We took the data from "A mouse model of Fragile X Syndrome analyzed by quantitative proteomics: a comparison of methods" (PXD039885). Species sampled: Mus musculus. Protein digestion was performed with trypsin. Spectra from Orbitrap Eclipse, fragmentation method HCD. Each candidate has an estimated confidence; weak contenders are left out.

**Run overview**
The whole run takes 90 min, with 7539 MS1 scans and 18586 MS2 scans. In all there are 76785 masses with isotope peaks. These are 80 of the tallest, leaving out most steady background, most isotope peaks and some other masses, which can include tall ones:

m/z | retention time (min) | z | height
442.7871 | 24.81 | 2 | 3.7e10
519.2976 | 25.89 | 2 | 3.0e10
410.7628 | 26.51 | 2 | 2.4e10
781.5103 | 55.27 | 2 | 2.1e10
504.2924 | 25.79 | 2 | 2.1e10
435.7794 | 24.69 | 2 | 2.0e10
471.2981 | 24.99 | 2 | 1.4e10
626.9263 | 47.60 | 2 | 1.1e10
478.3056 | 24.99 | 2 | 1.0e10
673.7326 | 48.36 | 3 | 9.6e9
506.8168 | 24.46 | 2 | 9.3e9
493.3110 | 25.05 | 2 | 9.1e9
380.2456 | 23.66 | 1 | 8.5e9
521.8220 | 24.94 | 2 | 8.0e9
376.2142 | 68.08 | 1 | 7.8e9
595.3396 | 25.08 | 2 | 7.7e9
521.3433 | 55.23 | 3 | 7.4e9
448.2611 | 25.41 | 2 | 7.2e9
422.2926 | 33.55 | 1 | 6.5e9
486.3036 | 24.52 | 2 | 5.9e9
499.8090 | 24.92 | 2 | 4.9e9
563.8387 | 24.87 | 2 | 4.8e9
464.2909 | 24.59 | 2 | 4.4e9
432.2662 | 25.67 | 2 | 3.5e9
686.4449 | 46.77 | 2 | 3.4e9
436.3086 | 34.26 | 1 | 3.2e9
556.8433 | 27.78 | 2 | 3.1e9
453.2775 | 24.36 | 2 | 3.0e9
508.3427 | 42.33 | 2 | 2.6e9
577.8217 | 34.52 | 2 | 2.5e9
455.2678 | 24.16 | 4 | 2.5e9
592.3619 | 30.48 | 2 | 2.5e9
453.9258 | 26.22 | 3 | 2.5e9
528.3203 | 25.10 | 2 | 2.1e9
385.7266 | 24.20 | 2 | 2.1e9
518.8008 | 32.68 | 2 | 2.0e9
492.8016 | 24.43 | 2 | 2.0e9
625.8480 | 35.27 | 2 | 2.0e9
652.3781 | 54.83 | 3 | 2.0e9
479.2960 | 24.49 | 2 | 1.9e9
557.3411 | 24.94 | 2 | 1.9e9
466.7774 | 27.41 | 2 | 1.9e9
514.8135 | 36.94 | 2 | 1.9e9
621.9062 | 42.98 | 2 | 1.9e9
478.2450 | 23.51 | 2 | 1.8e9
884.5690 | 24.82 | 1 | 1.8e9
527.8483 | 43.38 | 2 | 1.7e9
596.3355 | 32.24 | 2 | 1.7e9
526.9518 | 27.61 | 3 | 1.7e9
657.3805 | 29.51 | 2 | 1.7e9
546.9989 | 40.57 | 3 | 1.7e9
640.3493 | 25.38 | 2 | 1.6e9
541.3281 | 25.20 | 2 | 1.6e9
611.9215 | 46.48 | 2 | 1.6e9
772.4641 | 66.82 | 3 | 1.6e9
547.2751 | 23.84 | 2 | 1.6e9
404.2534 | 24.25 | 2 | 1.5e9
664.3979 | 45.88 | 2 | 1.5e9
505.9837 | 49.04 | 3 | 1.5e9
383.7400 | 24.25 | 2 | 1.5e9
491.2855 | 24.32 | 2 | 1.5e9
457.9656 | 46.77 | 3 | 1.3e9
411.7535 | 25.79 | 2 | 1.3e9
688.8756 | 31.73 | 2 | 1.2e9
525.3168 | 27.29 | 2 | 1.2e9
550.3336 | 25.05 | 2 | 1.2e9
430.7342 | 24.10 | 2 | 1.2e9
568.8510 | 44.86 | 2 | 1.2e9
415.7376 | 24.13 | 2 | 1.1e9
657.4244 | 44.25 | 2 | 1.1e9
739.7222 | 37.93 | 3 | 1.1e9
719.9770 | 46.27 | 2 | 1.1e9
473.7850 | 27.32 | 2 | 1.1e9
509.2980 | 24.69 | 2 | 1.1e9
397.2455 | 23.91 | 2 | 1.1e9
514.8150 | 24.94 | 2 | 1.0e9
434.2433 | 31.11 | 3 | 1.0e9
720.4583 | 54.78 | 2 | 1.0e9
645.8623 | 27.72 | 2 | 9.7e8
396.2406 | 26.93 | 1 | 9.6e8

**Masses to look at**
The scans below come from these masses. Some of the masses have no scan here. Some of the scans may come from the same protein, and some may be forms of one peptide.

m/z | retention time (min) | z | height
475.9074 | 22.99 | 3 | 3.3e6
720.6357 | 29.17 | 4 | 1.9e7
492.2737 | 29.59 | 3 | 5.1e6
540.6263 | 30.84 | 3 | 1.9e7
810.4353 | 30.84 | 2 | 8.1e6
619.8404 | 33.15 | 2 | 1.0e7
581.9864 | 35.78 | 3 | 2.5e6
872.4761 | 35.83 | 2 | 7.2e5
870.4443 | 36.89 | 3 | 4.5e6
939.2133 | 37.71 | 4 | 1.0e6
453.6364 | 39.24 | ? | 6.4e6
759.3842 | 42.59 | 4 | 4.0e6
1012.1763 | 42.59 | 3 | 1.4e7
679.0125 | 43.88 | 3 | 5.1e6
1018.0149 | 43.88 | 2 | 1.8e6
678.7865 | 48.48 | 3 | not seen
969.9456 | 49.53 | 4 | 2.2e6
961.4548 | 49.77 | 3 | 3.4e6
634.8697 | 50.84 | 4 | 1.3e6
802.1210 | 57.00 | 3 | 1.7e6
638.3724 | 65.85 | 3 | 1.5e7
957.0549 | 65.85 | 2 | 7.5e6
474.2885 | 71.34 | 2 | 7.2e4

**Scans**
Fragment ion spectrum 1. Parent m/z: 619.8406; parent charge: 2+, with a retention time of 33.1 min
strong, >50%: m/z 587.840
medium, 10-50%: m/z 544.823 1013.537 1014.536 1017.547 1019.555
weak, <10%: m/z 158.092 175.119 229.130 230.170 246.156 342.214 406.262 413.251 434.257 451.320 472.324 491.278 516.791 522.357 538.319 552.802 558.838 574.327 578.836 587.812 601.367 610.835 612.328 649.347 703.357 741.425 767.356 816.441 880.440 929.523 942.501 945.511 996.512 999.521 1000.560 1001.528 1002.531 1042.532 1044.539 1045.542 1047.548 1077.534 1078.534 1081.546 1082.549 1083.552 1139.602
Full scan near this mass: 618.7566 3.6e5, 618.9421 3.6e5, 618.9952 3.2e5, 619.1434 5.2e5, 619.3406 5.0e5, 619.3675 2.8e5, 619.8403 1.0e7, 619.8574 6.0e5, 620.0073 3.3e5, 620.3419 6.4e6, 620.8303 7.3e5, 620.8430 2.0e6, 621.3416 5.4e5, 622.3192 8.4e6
Ranking:
1. [TMTpro]-EGM[Oxidation]ELLAR | 90%
Identified fragments: parent-CH4SO++ 587.840, y1+ 175.119, y7-CH4SO+ 741.425, b4-CH4SO+ 703.357, y4+ 472.324, b5-CH4SO+ 816.441, b4+ 767.356, b6-CH4SO+ 929.523, b1+ 434.257, b5+ 880.440, y5+ 601.367, y2-NH3+ 229.130, a1+ 406.262, y1-NH3+ 158.092, b2+ 491.278, b7-CH4SO+ 1000.560, parent-H2O++ 610.835, y2+ 246.156, y3-NH3+ 342.214

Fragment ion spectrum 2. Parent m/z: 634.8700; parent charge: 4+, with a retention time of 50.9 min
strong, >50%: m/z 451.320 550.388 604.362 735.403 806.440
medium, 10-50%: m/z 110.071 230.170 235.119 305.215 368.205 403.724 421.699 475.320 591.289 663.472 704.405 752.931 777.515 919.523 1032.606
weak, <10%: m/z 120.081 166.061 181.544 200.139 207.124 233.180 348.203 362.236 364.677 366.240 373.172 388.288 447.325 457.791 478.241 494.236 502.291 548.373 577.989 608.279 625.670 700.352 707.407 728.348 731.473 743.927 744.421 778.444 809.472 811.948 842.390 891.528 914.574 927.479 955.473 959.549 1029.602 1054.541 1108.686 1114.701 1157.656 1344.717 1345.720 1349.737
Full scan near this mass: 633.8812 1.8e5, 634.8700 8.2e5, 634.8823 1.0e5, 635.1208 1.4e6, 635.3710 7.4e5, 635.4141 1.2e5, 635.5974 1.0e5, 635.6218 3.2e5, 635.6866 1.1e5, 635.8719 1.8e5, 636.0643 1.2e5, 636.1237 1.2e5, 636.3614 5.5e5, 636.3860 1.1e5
Ranking:
1. [TMTpro]-GLEMALLPHLQDHNLVK[TMTpro] | 99%
Identified fragments: b5+ 806.440, y1+ 451.320, b3+ 604.362, b4+ 735.403, y2+ 550.388, b6+ 919.523, y10++ 752.931, internal PH 235.119, y3+ 663.472, imm H 110.071, internal PHLQD 591.289, b7+ 1032.606, cleaved tag 305.215, b2+ 475.320, y4+ 777.515, y9++ 704.405, b12++ 811.948, y5+ 914.574, y10-NH3++ 744.421, internal PHLQDH 728.348, a6+ 891.528, internal LPH 348.203, internal HLQD 494.236, internal PH-CO 207.124, b1+ 362.236, y10-H2O++ 743.927, a5+ 778.444, y11++ 809.472, y10+++ 502.291, y7+ 1157.656, y6+ 1029.602, a2+ 447.325, y5++ 457.791, a4+ 707.407

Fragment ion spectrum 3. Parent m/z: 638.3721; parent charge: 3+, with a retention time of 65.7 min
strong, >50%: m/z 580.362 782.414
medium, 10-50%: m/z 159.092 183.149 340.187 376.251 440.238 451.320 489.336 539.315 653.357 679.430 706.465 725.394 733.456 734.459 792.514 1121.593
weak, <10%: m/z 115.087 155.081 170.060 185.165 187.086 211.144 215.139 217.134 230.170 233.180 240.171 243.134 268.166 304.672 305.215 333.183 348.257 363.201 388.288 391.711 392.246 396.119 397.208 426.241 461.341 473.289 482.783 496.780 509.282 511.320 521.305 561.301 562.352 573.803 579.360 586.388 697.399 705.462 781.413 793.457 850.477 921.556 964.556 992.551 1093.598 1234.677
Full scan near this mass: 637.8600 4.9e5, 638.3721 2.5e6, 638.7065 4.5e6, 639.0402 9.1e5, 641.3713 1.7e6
Ranking:
1. [TMTpro]-SFWGPLELVEK[TMTpro] | 99%
Identified fragments: b4+ 782.414, y2+ 580.362, imm W 159.092, y1+ 451.320, y3+ 679.430, b3+ 725.394, b7+ 1121.593, internal PLE 340.187, b2+ 539.315, internal PL-CO 183.149, y4+ 792.514, b6+ 992.551, y2-H2O+ 562.352, a3+ 697.399, internal PL 211.144, b1+ 392.246, cleaved tag 305.215, internal GPLE 397.208, internal GP 155.081, internal GPL 268.166, y5+ 921.556, a6+ 964.556, internal LE 243.134, b2-H2O+ 521.305, a7+ 1093.598, a2+ 511.320, internal LE-CO 215.139, b8+ 1234.677

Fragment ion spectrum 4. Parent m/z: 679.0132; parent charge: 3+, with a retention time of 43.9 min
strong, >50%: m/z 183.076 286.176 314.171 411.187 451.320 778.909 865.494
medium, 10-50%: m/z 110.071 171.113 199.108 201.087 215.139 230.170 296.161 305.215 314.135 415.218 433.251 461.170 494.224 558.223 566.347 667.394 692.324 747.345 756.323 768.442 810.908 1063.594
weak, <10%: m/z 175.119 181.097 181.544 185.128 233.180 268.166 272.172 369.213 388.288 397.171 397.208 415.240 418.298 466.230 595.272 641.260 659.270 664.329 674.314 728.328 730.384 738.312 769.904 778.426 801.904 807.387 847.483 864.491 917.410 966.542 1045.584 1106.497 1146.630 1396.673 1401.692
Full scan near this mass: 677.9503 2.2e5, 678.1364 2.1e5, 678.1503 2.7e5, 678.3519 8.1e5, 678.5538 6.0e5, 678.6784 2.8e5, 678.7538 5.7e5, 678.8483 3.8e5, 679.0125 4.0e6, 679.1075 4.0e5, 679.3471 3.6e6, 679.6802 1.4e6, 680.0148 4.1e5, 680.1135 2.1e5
Ranking:
1. [Acetyl]-SALTPPTDM[Oxidation]PTPTTDK[TMTpro] | 99%
Identified fragments: y5+ 865.494, b3+ 314.171, a3+ 286.176, y12-CH4SO++ 778.909, y1+ 451.320, internal PPTD 411.187, b2-H2O+ 183.076, b4+ 415.218, y12++ 810.908, y3+ 667.394, b2+ 201.087, internal LT 215.139, y2+ 566.347, y7+ 1063.594, internal TP-CO 171.113, internal PPTDM[Oxidation] 558.223, y5++ 433.251, internal TP 199.108, cleaved tag 305.215, y4+ 768.442, internal PTD 314.135, internal PTDM[Oxidation] 461.170, b3-H2O+ 296.161, b4-H2O+ 397.208, internal TP-H2O 181.097, internal PTDM[Oxidation]PT 659.270, y5-H2O+ 847.483, y8-CH4SO+ 1146.630, b8-H2O+ 807.387, internal AL 185.128, y12-H2O++ 801.904, y6+ 966.542, y7-H2O+ 1045.584

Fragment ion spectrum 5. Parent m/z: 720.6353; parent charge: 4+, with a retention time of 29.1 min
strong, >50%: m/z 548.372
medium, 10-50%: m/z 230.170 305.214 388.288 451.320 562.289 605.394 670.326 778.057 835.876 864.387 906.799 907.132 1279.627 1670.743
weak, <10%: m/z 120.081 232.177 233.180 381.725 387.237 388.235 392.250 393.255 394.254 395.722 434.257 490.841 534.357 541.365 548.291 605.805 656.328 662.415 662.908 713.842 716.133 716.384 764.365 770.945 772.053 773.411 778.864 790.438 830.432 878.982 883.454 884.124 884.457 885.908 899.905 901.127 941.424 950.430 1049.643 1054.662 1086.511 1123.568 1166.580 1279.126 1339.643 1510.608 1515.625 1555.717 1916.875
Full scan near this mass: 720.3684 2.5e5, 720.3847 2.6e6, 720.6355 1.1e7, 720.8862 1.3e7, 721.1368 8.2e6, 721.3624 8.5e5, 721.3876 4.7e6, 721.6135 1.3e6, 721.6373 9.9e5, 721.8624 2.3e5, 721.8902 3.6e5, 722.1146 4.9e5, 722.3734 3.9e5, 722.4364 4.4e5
Ranking:
1. [TMTpro]-ERAEGFESESEDGATK[TMTpro]PK[TMTpro] | 99%
Identified fragments: y2+ 548.372, b12++ 835.876, y6++ 605.394, cleaved tag 305.214, b12+ 1670.743, b9++ 670.326, b13++ 864.387, y1+ 451.320, b7++ 562.289, b16+++ 778.057, b14++ 899.905, b4++ 395.722, parent-NH3++++ 716.384, y4++ 541.365, y7++ 662.908, b10++ 713.842, b5-NH3+ 830.432, b16++ 1166.580, b7+ 1123.568, y9++ 770.945, b9+ 1339.643, internal GATK[TMTpro] 662.415, y3++ 490.841, b4+ 790.438, b8++ 605.805, b15++ 950.430, imm F 120.081, b15-H2O++ 941.424, parent-H2O++++ 716.133, b4-NH3+ 773.411, y11++ 878.982, internal TK[TMTpro] 534.357, b1+ 434.257, b11+ 1555.717

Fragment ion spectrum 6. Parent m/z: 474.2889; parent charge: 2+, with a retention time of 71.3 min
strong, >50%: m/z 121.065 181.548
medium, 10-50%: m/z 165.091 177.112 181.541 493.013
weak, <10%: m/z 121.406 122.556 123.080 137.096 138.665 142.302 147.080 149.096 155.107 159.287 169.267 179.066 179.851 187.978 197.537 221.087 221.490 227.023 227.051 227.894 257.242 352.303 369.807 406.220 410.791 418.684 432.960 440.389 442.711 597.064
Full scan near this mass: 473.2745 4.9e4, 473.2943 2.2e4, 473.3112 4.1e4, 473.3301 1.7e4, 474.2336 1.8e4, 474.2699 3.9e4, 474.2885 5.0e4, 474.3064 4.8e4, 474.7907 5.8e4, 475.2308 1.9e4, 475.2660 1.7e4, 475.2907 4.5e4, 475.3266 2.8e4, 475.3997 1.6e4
Ranking: not identified

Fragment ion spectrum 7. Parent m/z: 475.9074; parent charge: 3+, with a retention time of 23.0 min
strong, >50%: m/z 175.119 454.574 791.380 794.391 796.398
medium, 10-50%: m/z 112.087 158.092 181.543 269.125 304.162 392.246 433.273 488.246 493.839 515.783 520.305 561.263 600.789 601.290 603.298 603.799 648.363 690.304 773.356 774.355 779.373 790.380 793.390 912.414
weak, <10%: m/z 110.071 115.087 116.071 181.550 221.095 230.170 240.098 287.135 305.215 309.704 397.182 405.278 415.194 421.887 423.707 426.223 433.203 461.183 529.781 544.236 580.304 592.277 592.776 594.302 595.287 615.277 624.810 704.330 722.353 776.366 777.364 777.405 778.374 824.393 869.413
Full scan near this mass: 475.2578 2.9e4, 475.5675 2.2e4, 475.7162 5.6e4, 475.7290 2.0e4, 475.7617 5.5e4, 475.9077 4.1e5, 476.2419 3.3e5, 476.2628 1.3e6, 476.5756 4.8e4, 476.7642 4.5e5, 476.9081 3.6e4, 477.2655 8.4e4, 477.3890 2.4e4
Ranking:
1. [TMTpro]-QM[Oxidation]REQEER | 99%
Identified fragments: parent-CH4SO+++ 454.574, y1+ 175.119, y2+ 304.162, y1-NH3+ 158.092, y5+ 690.304, imm R-NH3 112.087, y4+ 561.263, b1+ 433.273, y3-H2O+ 415.194, y3+ 433.203, cleaved tag 305.215, b2+ 580.304, y2-NH3+ 287.135, y6++ 423.707, a1+ 405.278, y4-NH3+ 544.236

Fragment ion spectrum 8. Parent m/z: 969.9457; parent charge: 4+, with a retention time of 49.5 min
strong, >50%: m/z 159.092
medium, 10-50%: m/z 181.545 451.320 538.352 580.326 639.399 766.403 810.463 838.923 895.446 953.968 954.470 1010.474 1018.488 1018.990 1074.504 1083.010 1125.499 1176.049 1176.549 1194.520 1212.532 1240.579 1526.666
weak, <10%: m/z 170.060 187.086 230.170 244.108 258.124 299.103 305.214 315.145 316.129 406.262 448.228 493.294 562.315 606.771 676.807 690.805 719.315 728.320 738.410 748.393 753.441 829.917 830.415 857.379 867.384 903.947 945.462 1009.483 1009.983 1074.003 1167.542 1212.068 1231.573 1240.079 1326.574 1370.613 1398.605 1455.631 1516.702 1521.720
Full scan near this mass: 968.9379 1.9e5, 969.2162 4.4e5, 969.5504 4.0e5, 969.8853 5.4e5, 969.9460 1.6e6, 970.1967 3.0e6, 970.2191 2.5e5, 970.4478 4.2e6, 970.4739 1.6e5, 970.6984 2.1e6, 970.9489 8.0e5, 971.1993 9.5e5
Ranking:
1. [TMTpro]-TSSWEDDSWGAWEETEPREPEEEGNTSK[TMTpro] | 99%
Identified fragments: imm W 159.092, y2+ 538.352, y12++ 838.923, b8+ 1212.532, b7+ 1125.499, y1+ 451.320, b3+ 580.326, b5+ 895.446, y17++ isotope 1176.549, b4+ 766.403, b6+ 1010.474, b8-H2O+ 1194.520, y19++ isotope 1240.579, y16++ 1083.010, y15++ isotope 1018.990, y3+ 639.399, y14++ isotope 954.470, b11+ 1526.666, y17++ 1176.049, y16-NH3++ 1074.504, y14++ 953.968, y5+ 810.463, y15++ 1018.488, internal WE 316.129, b1+ 406.262, b2+ 493.294, y19++ 1240.079, y12-NH3++ 830.415, b10+ 1455.631, y17-NH3++ 1167.542, y15-NH3++ 1009.983, cleaved tag 305.214, a4+ 738.410, y16-H2O++ 1074.003, y19-NH3++ 1231.573, b3-H2O+ 562.315, y14-NH3++ 945.462, internal WG 244.108, internal WGA 315.145, y15-H2O++ 1009.483, b4-H2O+ 748.393, b9+ 1398.605, internal AW 258.124, y12-H2O++ 829.917, y4+ 753.441, a9+ 1370.613

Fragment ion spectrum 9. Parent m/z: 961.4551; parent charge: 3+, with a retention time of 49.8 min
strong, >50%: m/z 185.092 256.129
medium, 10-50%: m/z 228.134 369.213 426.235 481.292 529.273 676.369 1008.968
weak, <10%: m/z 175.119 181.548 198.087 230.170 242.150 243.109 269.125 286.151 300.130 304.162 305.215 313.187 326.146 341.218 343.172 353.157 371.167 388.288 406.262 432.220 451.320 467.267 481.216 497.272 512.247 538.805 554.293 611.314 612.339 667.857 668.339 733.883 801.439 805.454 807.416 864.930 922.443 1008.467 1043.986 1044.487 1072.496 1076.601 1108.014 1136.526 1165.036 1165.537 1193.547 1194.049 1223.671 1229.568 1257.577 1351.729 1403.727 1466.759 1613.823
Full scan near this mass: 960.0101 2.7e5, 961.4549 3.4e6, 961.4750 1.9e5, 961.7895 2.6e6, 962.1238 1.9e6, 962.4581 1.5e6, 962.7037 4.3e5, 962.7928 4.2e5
Ranking:
1. [Acetyl]-AAALGAGGGAGAGDDDFDQFDK[TMTpro]PGAER | 99%
Identified fragments: b3+ 256.129, b2+ 185.092, b5+ 426.235, y5+ 529.273, b4+ 369.213, a3+ 228.134, y6++ 481.292, y15++ isotope 1008.968, y9++ 676.369, y21++ isotope 1194.049, y1+ 175.119, b6+ 497.272, y17++ 1072.496, y15++ 1008.467, y11++ 807.416, y12++ 864.930, y13++ 922.443, internal ALG 242.150, y20++ isotope 1165.537, y9+ 1351.729, cleaved tag 305.215, y21++ 1193.547, y16++ isotope 1044.487, y7+ 1076.601, y8+ 1223.671, b7+ 554.293, y4+ 432.220, y19++ 1136.526, y5-NH3+ 512.247, y23++ 1257.577, y16++ 1043.986, y9-NH3++ 667.857, y20++ 1165.036, y8++ 612.339, y7++ 538.805, b8+ 611.314, y10++ 733.883, a4+ 341.218, b9+ 668.339, y10+ 1466.759, internal GAGG 243.109, internal AALG 313.187, y18++ 1108.014, y11+ 1613.823, y2+ 304.162, y2-H2O+ 286.151

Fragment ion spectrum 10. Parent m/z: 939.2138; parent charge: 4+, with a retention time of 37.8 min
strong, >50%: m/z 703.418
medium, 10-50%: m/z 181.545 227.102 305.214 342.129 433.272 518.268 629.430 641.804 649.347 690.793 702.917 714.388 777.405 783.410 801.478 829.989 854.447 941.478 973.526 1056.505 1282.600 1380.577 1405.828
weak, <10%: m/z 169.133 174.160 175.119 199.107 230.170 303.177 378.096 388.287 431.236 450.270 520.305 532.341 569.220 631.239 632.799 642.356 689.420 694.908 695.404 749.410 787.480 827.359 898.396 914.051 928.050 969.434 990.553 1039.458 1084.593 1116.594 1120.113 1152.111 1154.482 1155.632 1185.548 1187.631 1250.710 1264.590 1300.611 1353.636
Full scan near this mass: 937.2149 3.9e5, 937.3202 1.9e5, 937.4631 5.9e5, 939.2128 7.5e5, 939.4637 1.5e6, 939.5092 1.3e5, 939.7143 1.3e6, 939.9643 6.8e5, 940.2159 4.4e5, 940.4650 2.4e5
Ranking:
1. [TMTpro]-QSEQPVK[TMTpro]PVGPVM[Oxidation]DDAAPEDSAS[Phospho]PVSQQR | 98%
Identified fragments: b7++ 703.418, y12-H3PO4+ 1282.600, y6+ 714.388, b4+ 777.405, b9++ 801.478, y4+ 518.268, y12-H3PO4++ 641.804, b10++ 829.989, y12+ 1380.577, internal PED 342.129, b1+ 433.272, y9-H3PO4+ 941.478, b3+ 649.347, y10-H3PO4+ 1056.505, internal PVK[TMTpro] 629.430, y7-H3PO4+ 783.410, b6+ 973.526, b7+ 1405.828, y12++ 690.793, cleaved tag 305.214, internal PE 227.102, y8-H3PO4+ 854.447, y11-H3PO4+ 1185.548, internal PE-CO 199.107, b12++ 928.050, b17++ 1187.631, b2+ 520.305, y2+ 303.177, y1+ 175.119, y9+ 1039.458, b16++ 1152.111, b15++ 1116.594, y3+ 431.236, b7-NH3++ 694.908, a4+ 749.410, y10+ 1154.482, y13-H3PO4+ 1353.636, internal M[Oxidation]DD 378.096, internal PVGPV 450.270

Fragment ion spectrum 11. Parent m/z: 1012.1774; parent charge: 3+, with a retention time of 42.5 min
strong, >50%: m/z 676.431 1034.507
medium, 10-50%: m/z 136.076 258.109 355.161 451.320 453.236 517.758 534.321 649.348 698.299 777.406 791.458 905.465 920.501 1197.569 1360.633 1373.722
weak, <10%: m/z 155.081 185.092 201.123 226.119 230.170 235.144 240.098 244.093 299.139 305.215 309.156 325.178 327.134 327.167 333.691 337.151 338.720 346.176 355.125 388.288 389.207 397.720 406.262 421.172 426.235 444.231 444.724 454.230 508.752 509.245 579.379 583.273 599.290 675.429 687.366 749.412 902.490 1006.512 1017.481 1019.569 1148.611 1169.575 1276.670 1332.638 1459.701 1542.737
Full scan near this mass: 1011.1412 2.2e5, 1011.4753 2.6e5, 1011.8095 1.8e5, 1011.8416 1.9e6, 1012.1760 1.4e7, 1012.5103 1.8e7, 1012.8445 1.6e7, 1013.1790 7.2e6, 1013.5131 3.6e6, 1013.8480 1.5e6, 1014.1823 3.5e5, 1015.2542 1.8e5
Ranking:
1. [TMTpro]-TQDQQEYYVTTPGAEVEDPQK[TMTpro] | 99%
Identified fragments: y3+ 676.431, b6+ 1034.507, imm Y 136.076, b7+ 1197.569, b4+ 777.406, y1+ 451.320, b3+ 649.348, y10+ 1373.722, internal PGAE 355.161, b5+ 905.465, b8+ 1360.633, y4+ 791.458, b2+ 534.321, y5+ 920.501, internal QE 258.109, internal PQ 226.119, b1+ 406.262, b9+ 1459.701, y10++ 687.366, y6+ 1019.569, y2+ 579.379, internal PGAEV 454.230, y3++ 338.720, internal YY-CO 299.139, internal PGAEVE 583.273, internal PG 155.081, a7+ 1169.575, internal TPGA 327.167, cleaved tag 305.215, a8+ 1332.638, internal YY 327.134, y7+ 1148.611, a6+ 1006.512, b6-NH3+ 1017.481, internal QE-H2O 240.098, internal QD 244.093, y9+ 1276.670, internal QEY 421.172, internal VT 201.123, a4+ 749.412, y5-H2O+ 902.490, b10-H2O+ 1542.737

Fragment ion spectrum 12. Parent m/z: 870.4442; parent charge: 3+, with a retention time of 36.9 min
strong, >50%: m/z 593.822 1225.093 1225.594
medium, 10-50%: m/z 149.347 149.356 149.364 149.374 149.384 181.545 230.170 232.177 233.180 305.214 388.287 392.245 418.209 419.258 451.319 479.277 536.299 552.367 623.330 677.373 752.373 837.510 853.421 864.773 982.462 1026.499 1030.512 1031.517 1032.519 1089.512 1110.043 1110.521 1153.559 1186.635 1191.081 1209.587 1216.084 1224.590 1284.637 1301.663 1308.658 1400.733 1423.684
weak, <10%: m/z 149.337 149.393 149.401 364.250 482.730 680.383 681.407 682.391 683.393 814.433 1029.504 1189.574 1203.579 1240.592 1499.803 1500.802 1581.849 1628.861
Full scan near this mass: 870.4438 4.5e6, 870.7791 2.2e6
Ranking:
1. [TMTpro]-SSGSETEQVVDFSDRETK[TMTpro] | 99%
Identified fragments: y7++ 593.822, y4++ 419.258, b5+ 752.373, b8+ 1110.521, b1+ 392.245, y7+ 1186.635, cleaved tag 305.214, y1+ 451.319, b7+ 982.462, b11+ 1423.684, y4+ 837.510, y9+ 1400.733, parent-NH3+++ 864.773, b9+ 1209.587, b6+ 853.421, y2+ 552.367, y8+ 1301.663, b3+ 536.299, b2+ 479.277, b4+ 623.330, y8-NH3+ 1284.637, b10+ 1308.658, y11++ 814.433, y3+ 681.407, a1+ 364.250, y10+ isotope 1500.802, y10+ 1499.803

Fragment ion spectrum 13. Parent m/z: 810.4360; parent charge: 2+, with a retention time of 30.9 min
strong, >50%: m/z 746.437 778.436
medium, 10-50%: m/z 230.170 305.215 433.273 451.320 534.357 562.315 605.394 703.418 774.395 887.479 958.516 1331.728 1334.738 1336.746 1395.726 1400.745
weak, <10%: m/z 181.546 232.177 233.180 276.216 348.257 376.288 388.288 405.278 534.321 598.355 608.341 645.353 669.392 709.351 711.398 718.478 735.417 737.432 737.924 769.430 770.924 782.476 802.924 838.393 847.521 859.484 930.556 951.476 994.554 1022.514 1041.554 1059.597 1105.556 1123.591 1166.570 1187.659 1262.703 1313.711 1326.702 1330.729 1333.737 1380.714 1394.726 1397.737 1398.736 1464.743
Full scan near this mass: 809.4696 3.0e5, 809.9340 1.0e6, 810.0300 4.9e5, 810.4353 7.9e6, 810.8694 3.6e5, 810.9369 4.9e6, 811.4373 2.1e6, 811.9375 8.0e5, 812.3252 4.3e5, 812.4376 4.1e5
Ranking:
1. [TMTpro]-QEM[Oxidation]ELAM[Oxidation]K[TMTpro] | 99%
Identified fragments: parent-CH4SO++ 778.436, b1+ 433.273, b6-CH4SO+ 958.516, b4-CH4SO+ 774.395, y2-CH4SO+ 534.357, y1+ 451.320, b5-CH4SO+ 887.479, b2+ 562.315, y3-CH4SO+ 605.394, cleaved tag 305.215, b6+ 1022.514, b4+ 838.393, a2+ 534.321, y4-CH4SO+ 718.478, b5+ 951.476, y3+ 669.392, a1+ 405.278, y2+ 598.355, b3-CH4SO+ 645.353, b7-CH4SO+ 1105.556, y5-CH4SO+ 847.521, y4+ 782.476, y6-CH4SO+ 994.554, y7-CH4SO+ 1123.591, b3+ 709.351

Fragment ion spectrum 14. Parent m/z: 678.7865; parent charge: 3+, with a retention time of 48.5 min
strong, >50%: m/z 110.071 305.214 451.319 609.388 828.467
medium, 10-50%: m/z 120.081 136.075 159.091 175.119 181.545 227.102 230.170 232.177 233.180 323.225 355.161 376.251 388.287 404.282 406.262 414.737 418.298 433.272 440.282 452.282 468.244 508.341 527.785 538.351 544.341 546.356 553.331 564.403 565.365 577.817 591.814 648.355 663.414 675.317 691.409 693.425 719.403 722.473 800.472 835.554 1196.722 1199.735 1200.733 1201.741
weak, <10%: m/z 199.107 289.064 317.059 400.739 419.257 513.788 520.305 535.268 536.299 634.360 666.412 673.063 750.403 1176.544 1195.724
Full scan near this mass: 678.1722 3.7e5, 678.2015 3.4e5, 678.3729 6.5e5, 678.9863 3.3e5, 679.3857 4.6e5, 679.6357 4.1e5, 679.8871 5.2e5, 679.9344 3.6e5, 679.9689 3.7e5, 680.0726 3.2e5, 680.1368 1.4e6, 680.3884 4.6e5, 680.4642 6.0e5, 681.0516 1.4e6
Ranking: none found

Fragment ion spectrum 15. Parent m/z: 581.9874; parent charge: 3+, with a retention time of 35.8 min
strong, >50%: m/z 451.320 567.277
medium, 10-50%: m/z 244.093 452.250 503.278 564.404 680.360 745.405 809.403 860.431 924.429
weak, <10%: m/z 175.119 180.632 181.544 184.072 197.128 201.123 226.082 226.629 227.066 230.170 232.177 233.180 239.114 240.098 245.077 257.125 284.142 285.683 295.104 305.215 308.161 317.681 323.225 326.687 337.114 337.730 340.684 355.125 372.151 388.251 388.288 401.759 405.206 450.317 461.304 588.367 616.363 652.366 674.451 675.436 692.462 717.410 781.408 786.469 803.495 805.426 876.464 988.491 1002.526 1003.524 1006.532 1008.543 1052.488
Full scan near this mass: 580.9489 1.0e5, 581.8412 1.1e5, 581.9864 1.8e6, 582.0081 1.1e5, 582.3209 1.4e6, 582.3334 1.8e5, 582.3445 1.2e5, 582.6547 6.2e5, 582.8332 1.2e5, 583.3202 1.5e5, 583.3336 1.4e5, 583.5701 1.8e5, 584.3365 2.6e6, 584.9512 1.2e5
Ranking:
1. [TMTpro]-M[Oxidation]DLEDQQIK[TMTpro] | 99%
Identified fragments: y1+ 451.320, b2+ 567.277, y2+ 564.404, b3+ 680.360, b4+ 809.403, b2-CH4SO+ 503.278, internal DQ 244.093, b4-CH4SO+ 745.405, b5+ 924.429, b1+ 452.250, b5-CH4SO+ 860.431, y3+ 692.462, cleaved tag 305.215, b3-CH4SO+ 616.363, y3-NH3+ 675.436, internal ED-H2O 227.066, b6+ 1052.488, b6-CH4SO+ 988.491, internal ED 245.077, a3+ 652.366, a4+ 781.408, y4-NH3+ 803.495, internal DQQ 372.151, y3-H2O+ 674.451, internal QQ 257.125

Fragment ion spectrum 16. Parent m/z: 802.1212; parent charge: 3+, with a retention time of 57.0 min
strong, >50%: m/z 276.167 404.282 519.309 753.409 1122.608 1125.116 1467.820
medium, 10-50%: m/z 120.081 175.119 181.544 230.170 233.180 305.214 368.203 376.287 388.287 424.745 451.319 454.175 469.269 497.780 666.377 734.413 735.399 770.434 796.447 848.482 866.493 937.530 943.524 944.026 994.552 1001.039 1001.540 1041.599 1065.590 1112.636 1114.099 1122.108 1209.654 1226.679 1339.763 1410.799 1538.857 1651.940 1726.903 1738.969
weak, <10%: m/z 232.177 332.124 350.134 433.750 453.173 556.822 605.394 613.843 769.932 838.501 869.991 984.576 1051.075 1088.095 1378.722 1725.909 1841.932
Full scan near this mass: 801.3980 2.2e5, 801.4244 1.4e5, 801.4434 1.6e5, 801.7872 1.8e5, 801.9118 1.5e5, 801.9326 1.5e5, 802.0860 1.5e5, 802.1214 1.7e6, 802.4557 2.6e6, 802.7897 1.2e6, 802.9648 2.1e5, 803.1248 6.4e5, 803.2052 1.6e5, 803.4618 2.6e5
Ranking:
1. [TMTpro]-VDFSLAGALNAGFK[TMTpro]ETR | 99%
Identified fragments: b2+ 519.309, b1+ 404.282, y2+ 276.167, y11+ 1467.820, b4+ 753.409, y12+ 1538.857, y8+ 1226.679, cleaved tag 305.214, b5+ 866.493, y6+ 1041.599, b6+ 937.530, y15++ isotope 944.026, b8+ 1065.590, y9+ 1339.763, a1+ 376.287, y1+ 175.119, b3+ 666.377, y7+ 1112.636, y16++ isotope 1001.540, b4-H2O+ 735.399, b7+ 994.552, y15++ 943.524, y13+ 1651.940, y14+ 1738.969, imm F 120.081, parent-NH3+++ 796.447, b5-H2O+ 848.482, y16++ 1001.039, y10+ 1410.799, y8-NH3+ 1209.654, y12++ isotope 770.434, y11++ 734.413, y12++ 769.932, y14++ 869.991, y8++ 613.843, y7++ 556.822, internal DFS-H2O 332.124, internal DFS 350.134, y5+ 984.576, a5+ 838.501

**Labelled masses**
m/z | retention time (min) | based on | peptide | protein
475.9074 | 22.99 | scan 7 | [TMTpro]-QM[Oxidation]REQEER | Gfap
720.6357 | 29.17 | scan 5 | [TMTpro]-ERAEGFESESEDGATK[TMTpro]PK[TMTpro] | Ank2
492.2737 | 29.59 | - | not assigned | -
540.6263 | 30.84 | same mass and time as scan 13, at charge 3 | [TMTpro]-QEM[Oxidation]ELAM[Oxidation]K[TMTpro] | Rufy3
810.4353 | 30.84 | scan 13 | [TMTpro]-QEM[Oxidation]ELAM[Oxidation]K[TMTpro] | Rufy3
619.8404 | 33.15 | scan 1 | [TMTpro]-EGM[Oxidation]ELLAR | Rab3gap2
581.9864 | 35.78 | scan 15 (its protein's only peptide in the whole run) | [TMTpro]-M[Oxidation]DLEDQQIK[TMTpro] | Supt5h (rests on one peptide)
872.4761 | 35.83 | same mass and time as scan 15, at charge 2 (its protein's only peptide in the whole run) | [TMTpro]-M[Oxidation]DLEDQQIK[TMTpro] | Supt5h (rests on one peptide)
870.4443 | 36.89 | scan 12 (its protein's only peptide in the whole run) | [TMTpro]-SSGSETEQVVDFSDRETK[TMTpro] | Kat7 (rests on one peptide)
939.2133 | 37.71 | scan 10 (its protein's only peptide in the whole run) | [TMTpro]-QSEQPVK[TMTpro]PVGPVM[Oxidation]DDAAPEDSAS[Phospho]PVSQQR | Tp53bp1 (rests on one peptide)
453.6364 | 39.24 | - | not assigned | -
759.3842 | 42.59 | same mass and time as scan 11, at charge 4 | [TMTpro]-TQDQQEYYVTTPGAEVEDPQK[TMTpro] | Ank2
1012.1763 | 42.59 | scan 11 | [TMTpro]-TQDQQEYYVTTPGAEVEDPQK[TMTpro] | Ank2
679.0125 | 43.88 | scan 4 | [Acetyl]-SALTPPTDM[Oxidation]PTPTTDK[TMTpro] | Rufy3
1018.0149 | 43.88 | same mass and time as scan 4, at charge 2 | [Acetyl]-SALTPPTDM[Oxidation]PTPTTDK[TMTpro] | Rufy3
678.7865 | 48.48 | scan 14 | not assigned | -
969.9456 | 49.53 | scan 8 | [TMTpro]-TSSWEDDSWGAWEETEPREPEEEGNTSK[TMTpro] | Rab3gap2
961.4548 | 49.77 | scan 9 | [Acetyl]-AAALGAGGGAGAGDDDFDQFDK[TMTpro]PGAER | Rbm33
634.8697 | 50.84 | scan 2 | [TMTpro]-GLEMALLPHLQDHNLVK[TMTpro] | Cog7
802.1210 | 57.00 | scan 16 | [TMTpro]-VDFSLAGALNAGFK[TMTpro]ETR | Gfap
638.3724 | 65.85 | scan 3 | [TMTpro]-SFWGPLELVEK[TMTpro] | Rufy3
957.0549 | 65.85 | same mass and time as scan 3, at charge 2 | [TMTpro]-SFWGPLELVEK[TMTpro] | Rufy3
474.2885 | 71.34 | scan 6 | not assigned | -

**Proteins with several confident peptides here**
- Scans 1 and 8: 2 peptides of Rab3 GTPase-activating protein non-catalytic subunit (Rab3gap2, Q8BMG7). These scans cover residues 40-67 and 1298-1305 of its 1366 residues.
- Scans 3, 4 and 13: 3 peptides of Protein RUFY3 (Rufy3, Q9D394). These scans cover residues 2-17, 128-138 and 371-378 of its 469 residues.
- Scans 5 and 11: 2 peptides of Ankyrin-2 (Ank2, Q8C8R3). These scans cover residues 3372-3389 and 3708-3728 of its 3898 residues.
- Scans 7 and 16: 2 peptides of Glial fibrillary acidic protein (Gfap, P03995). These scans cover residues 47-63 and 306-313 of its 430 residues.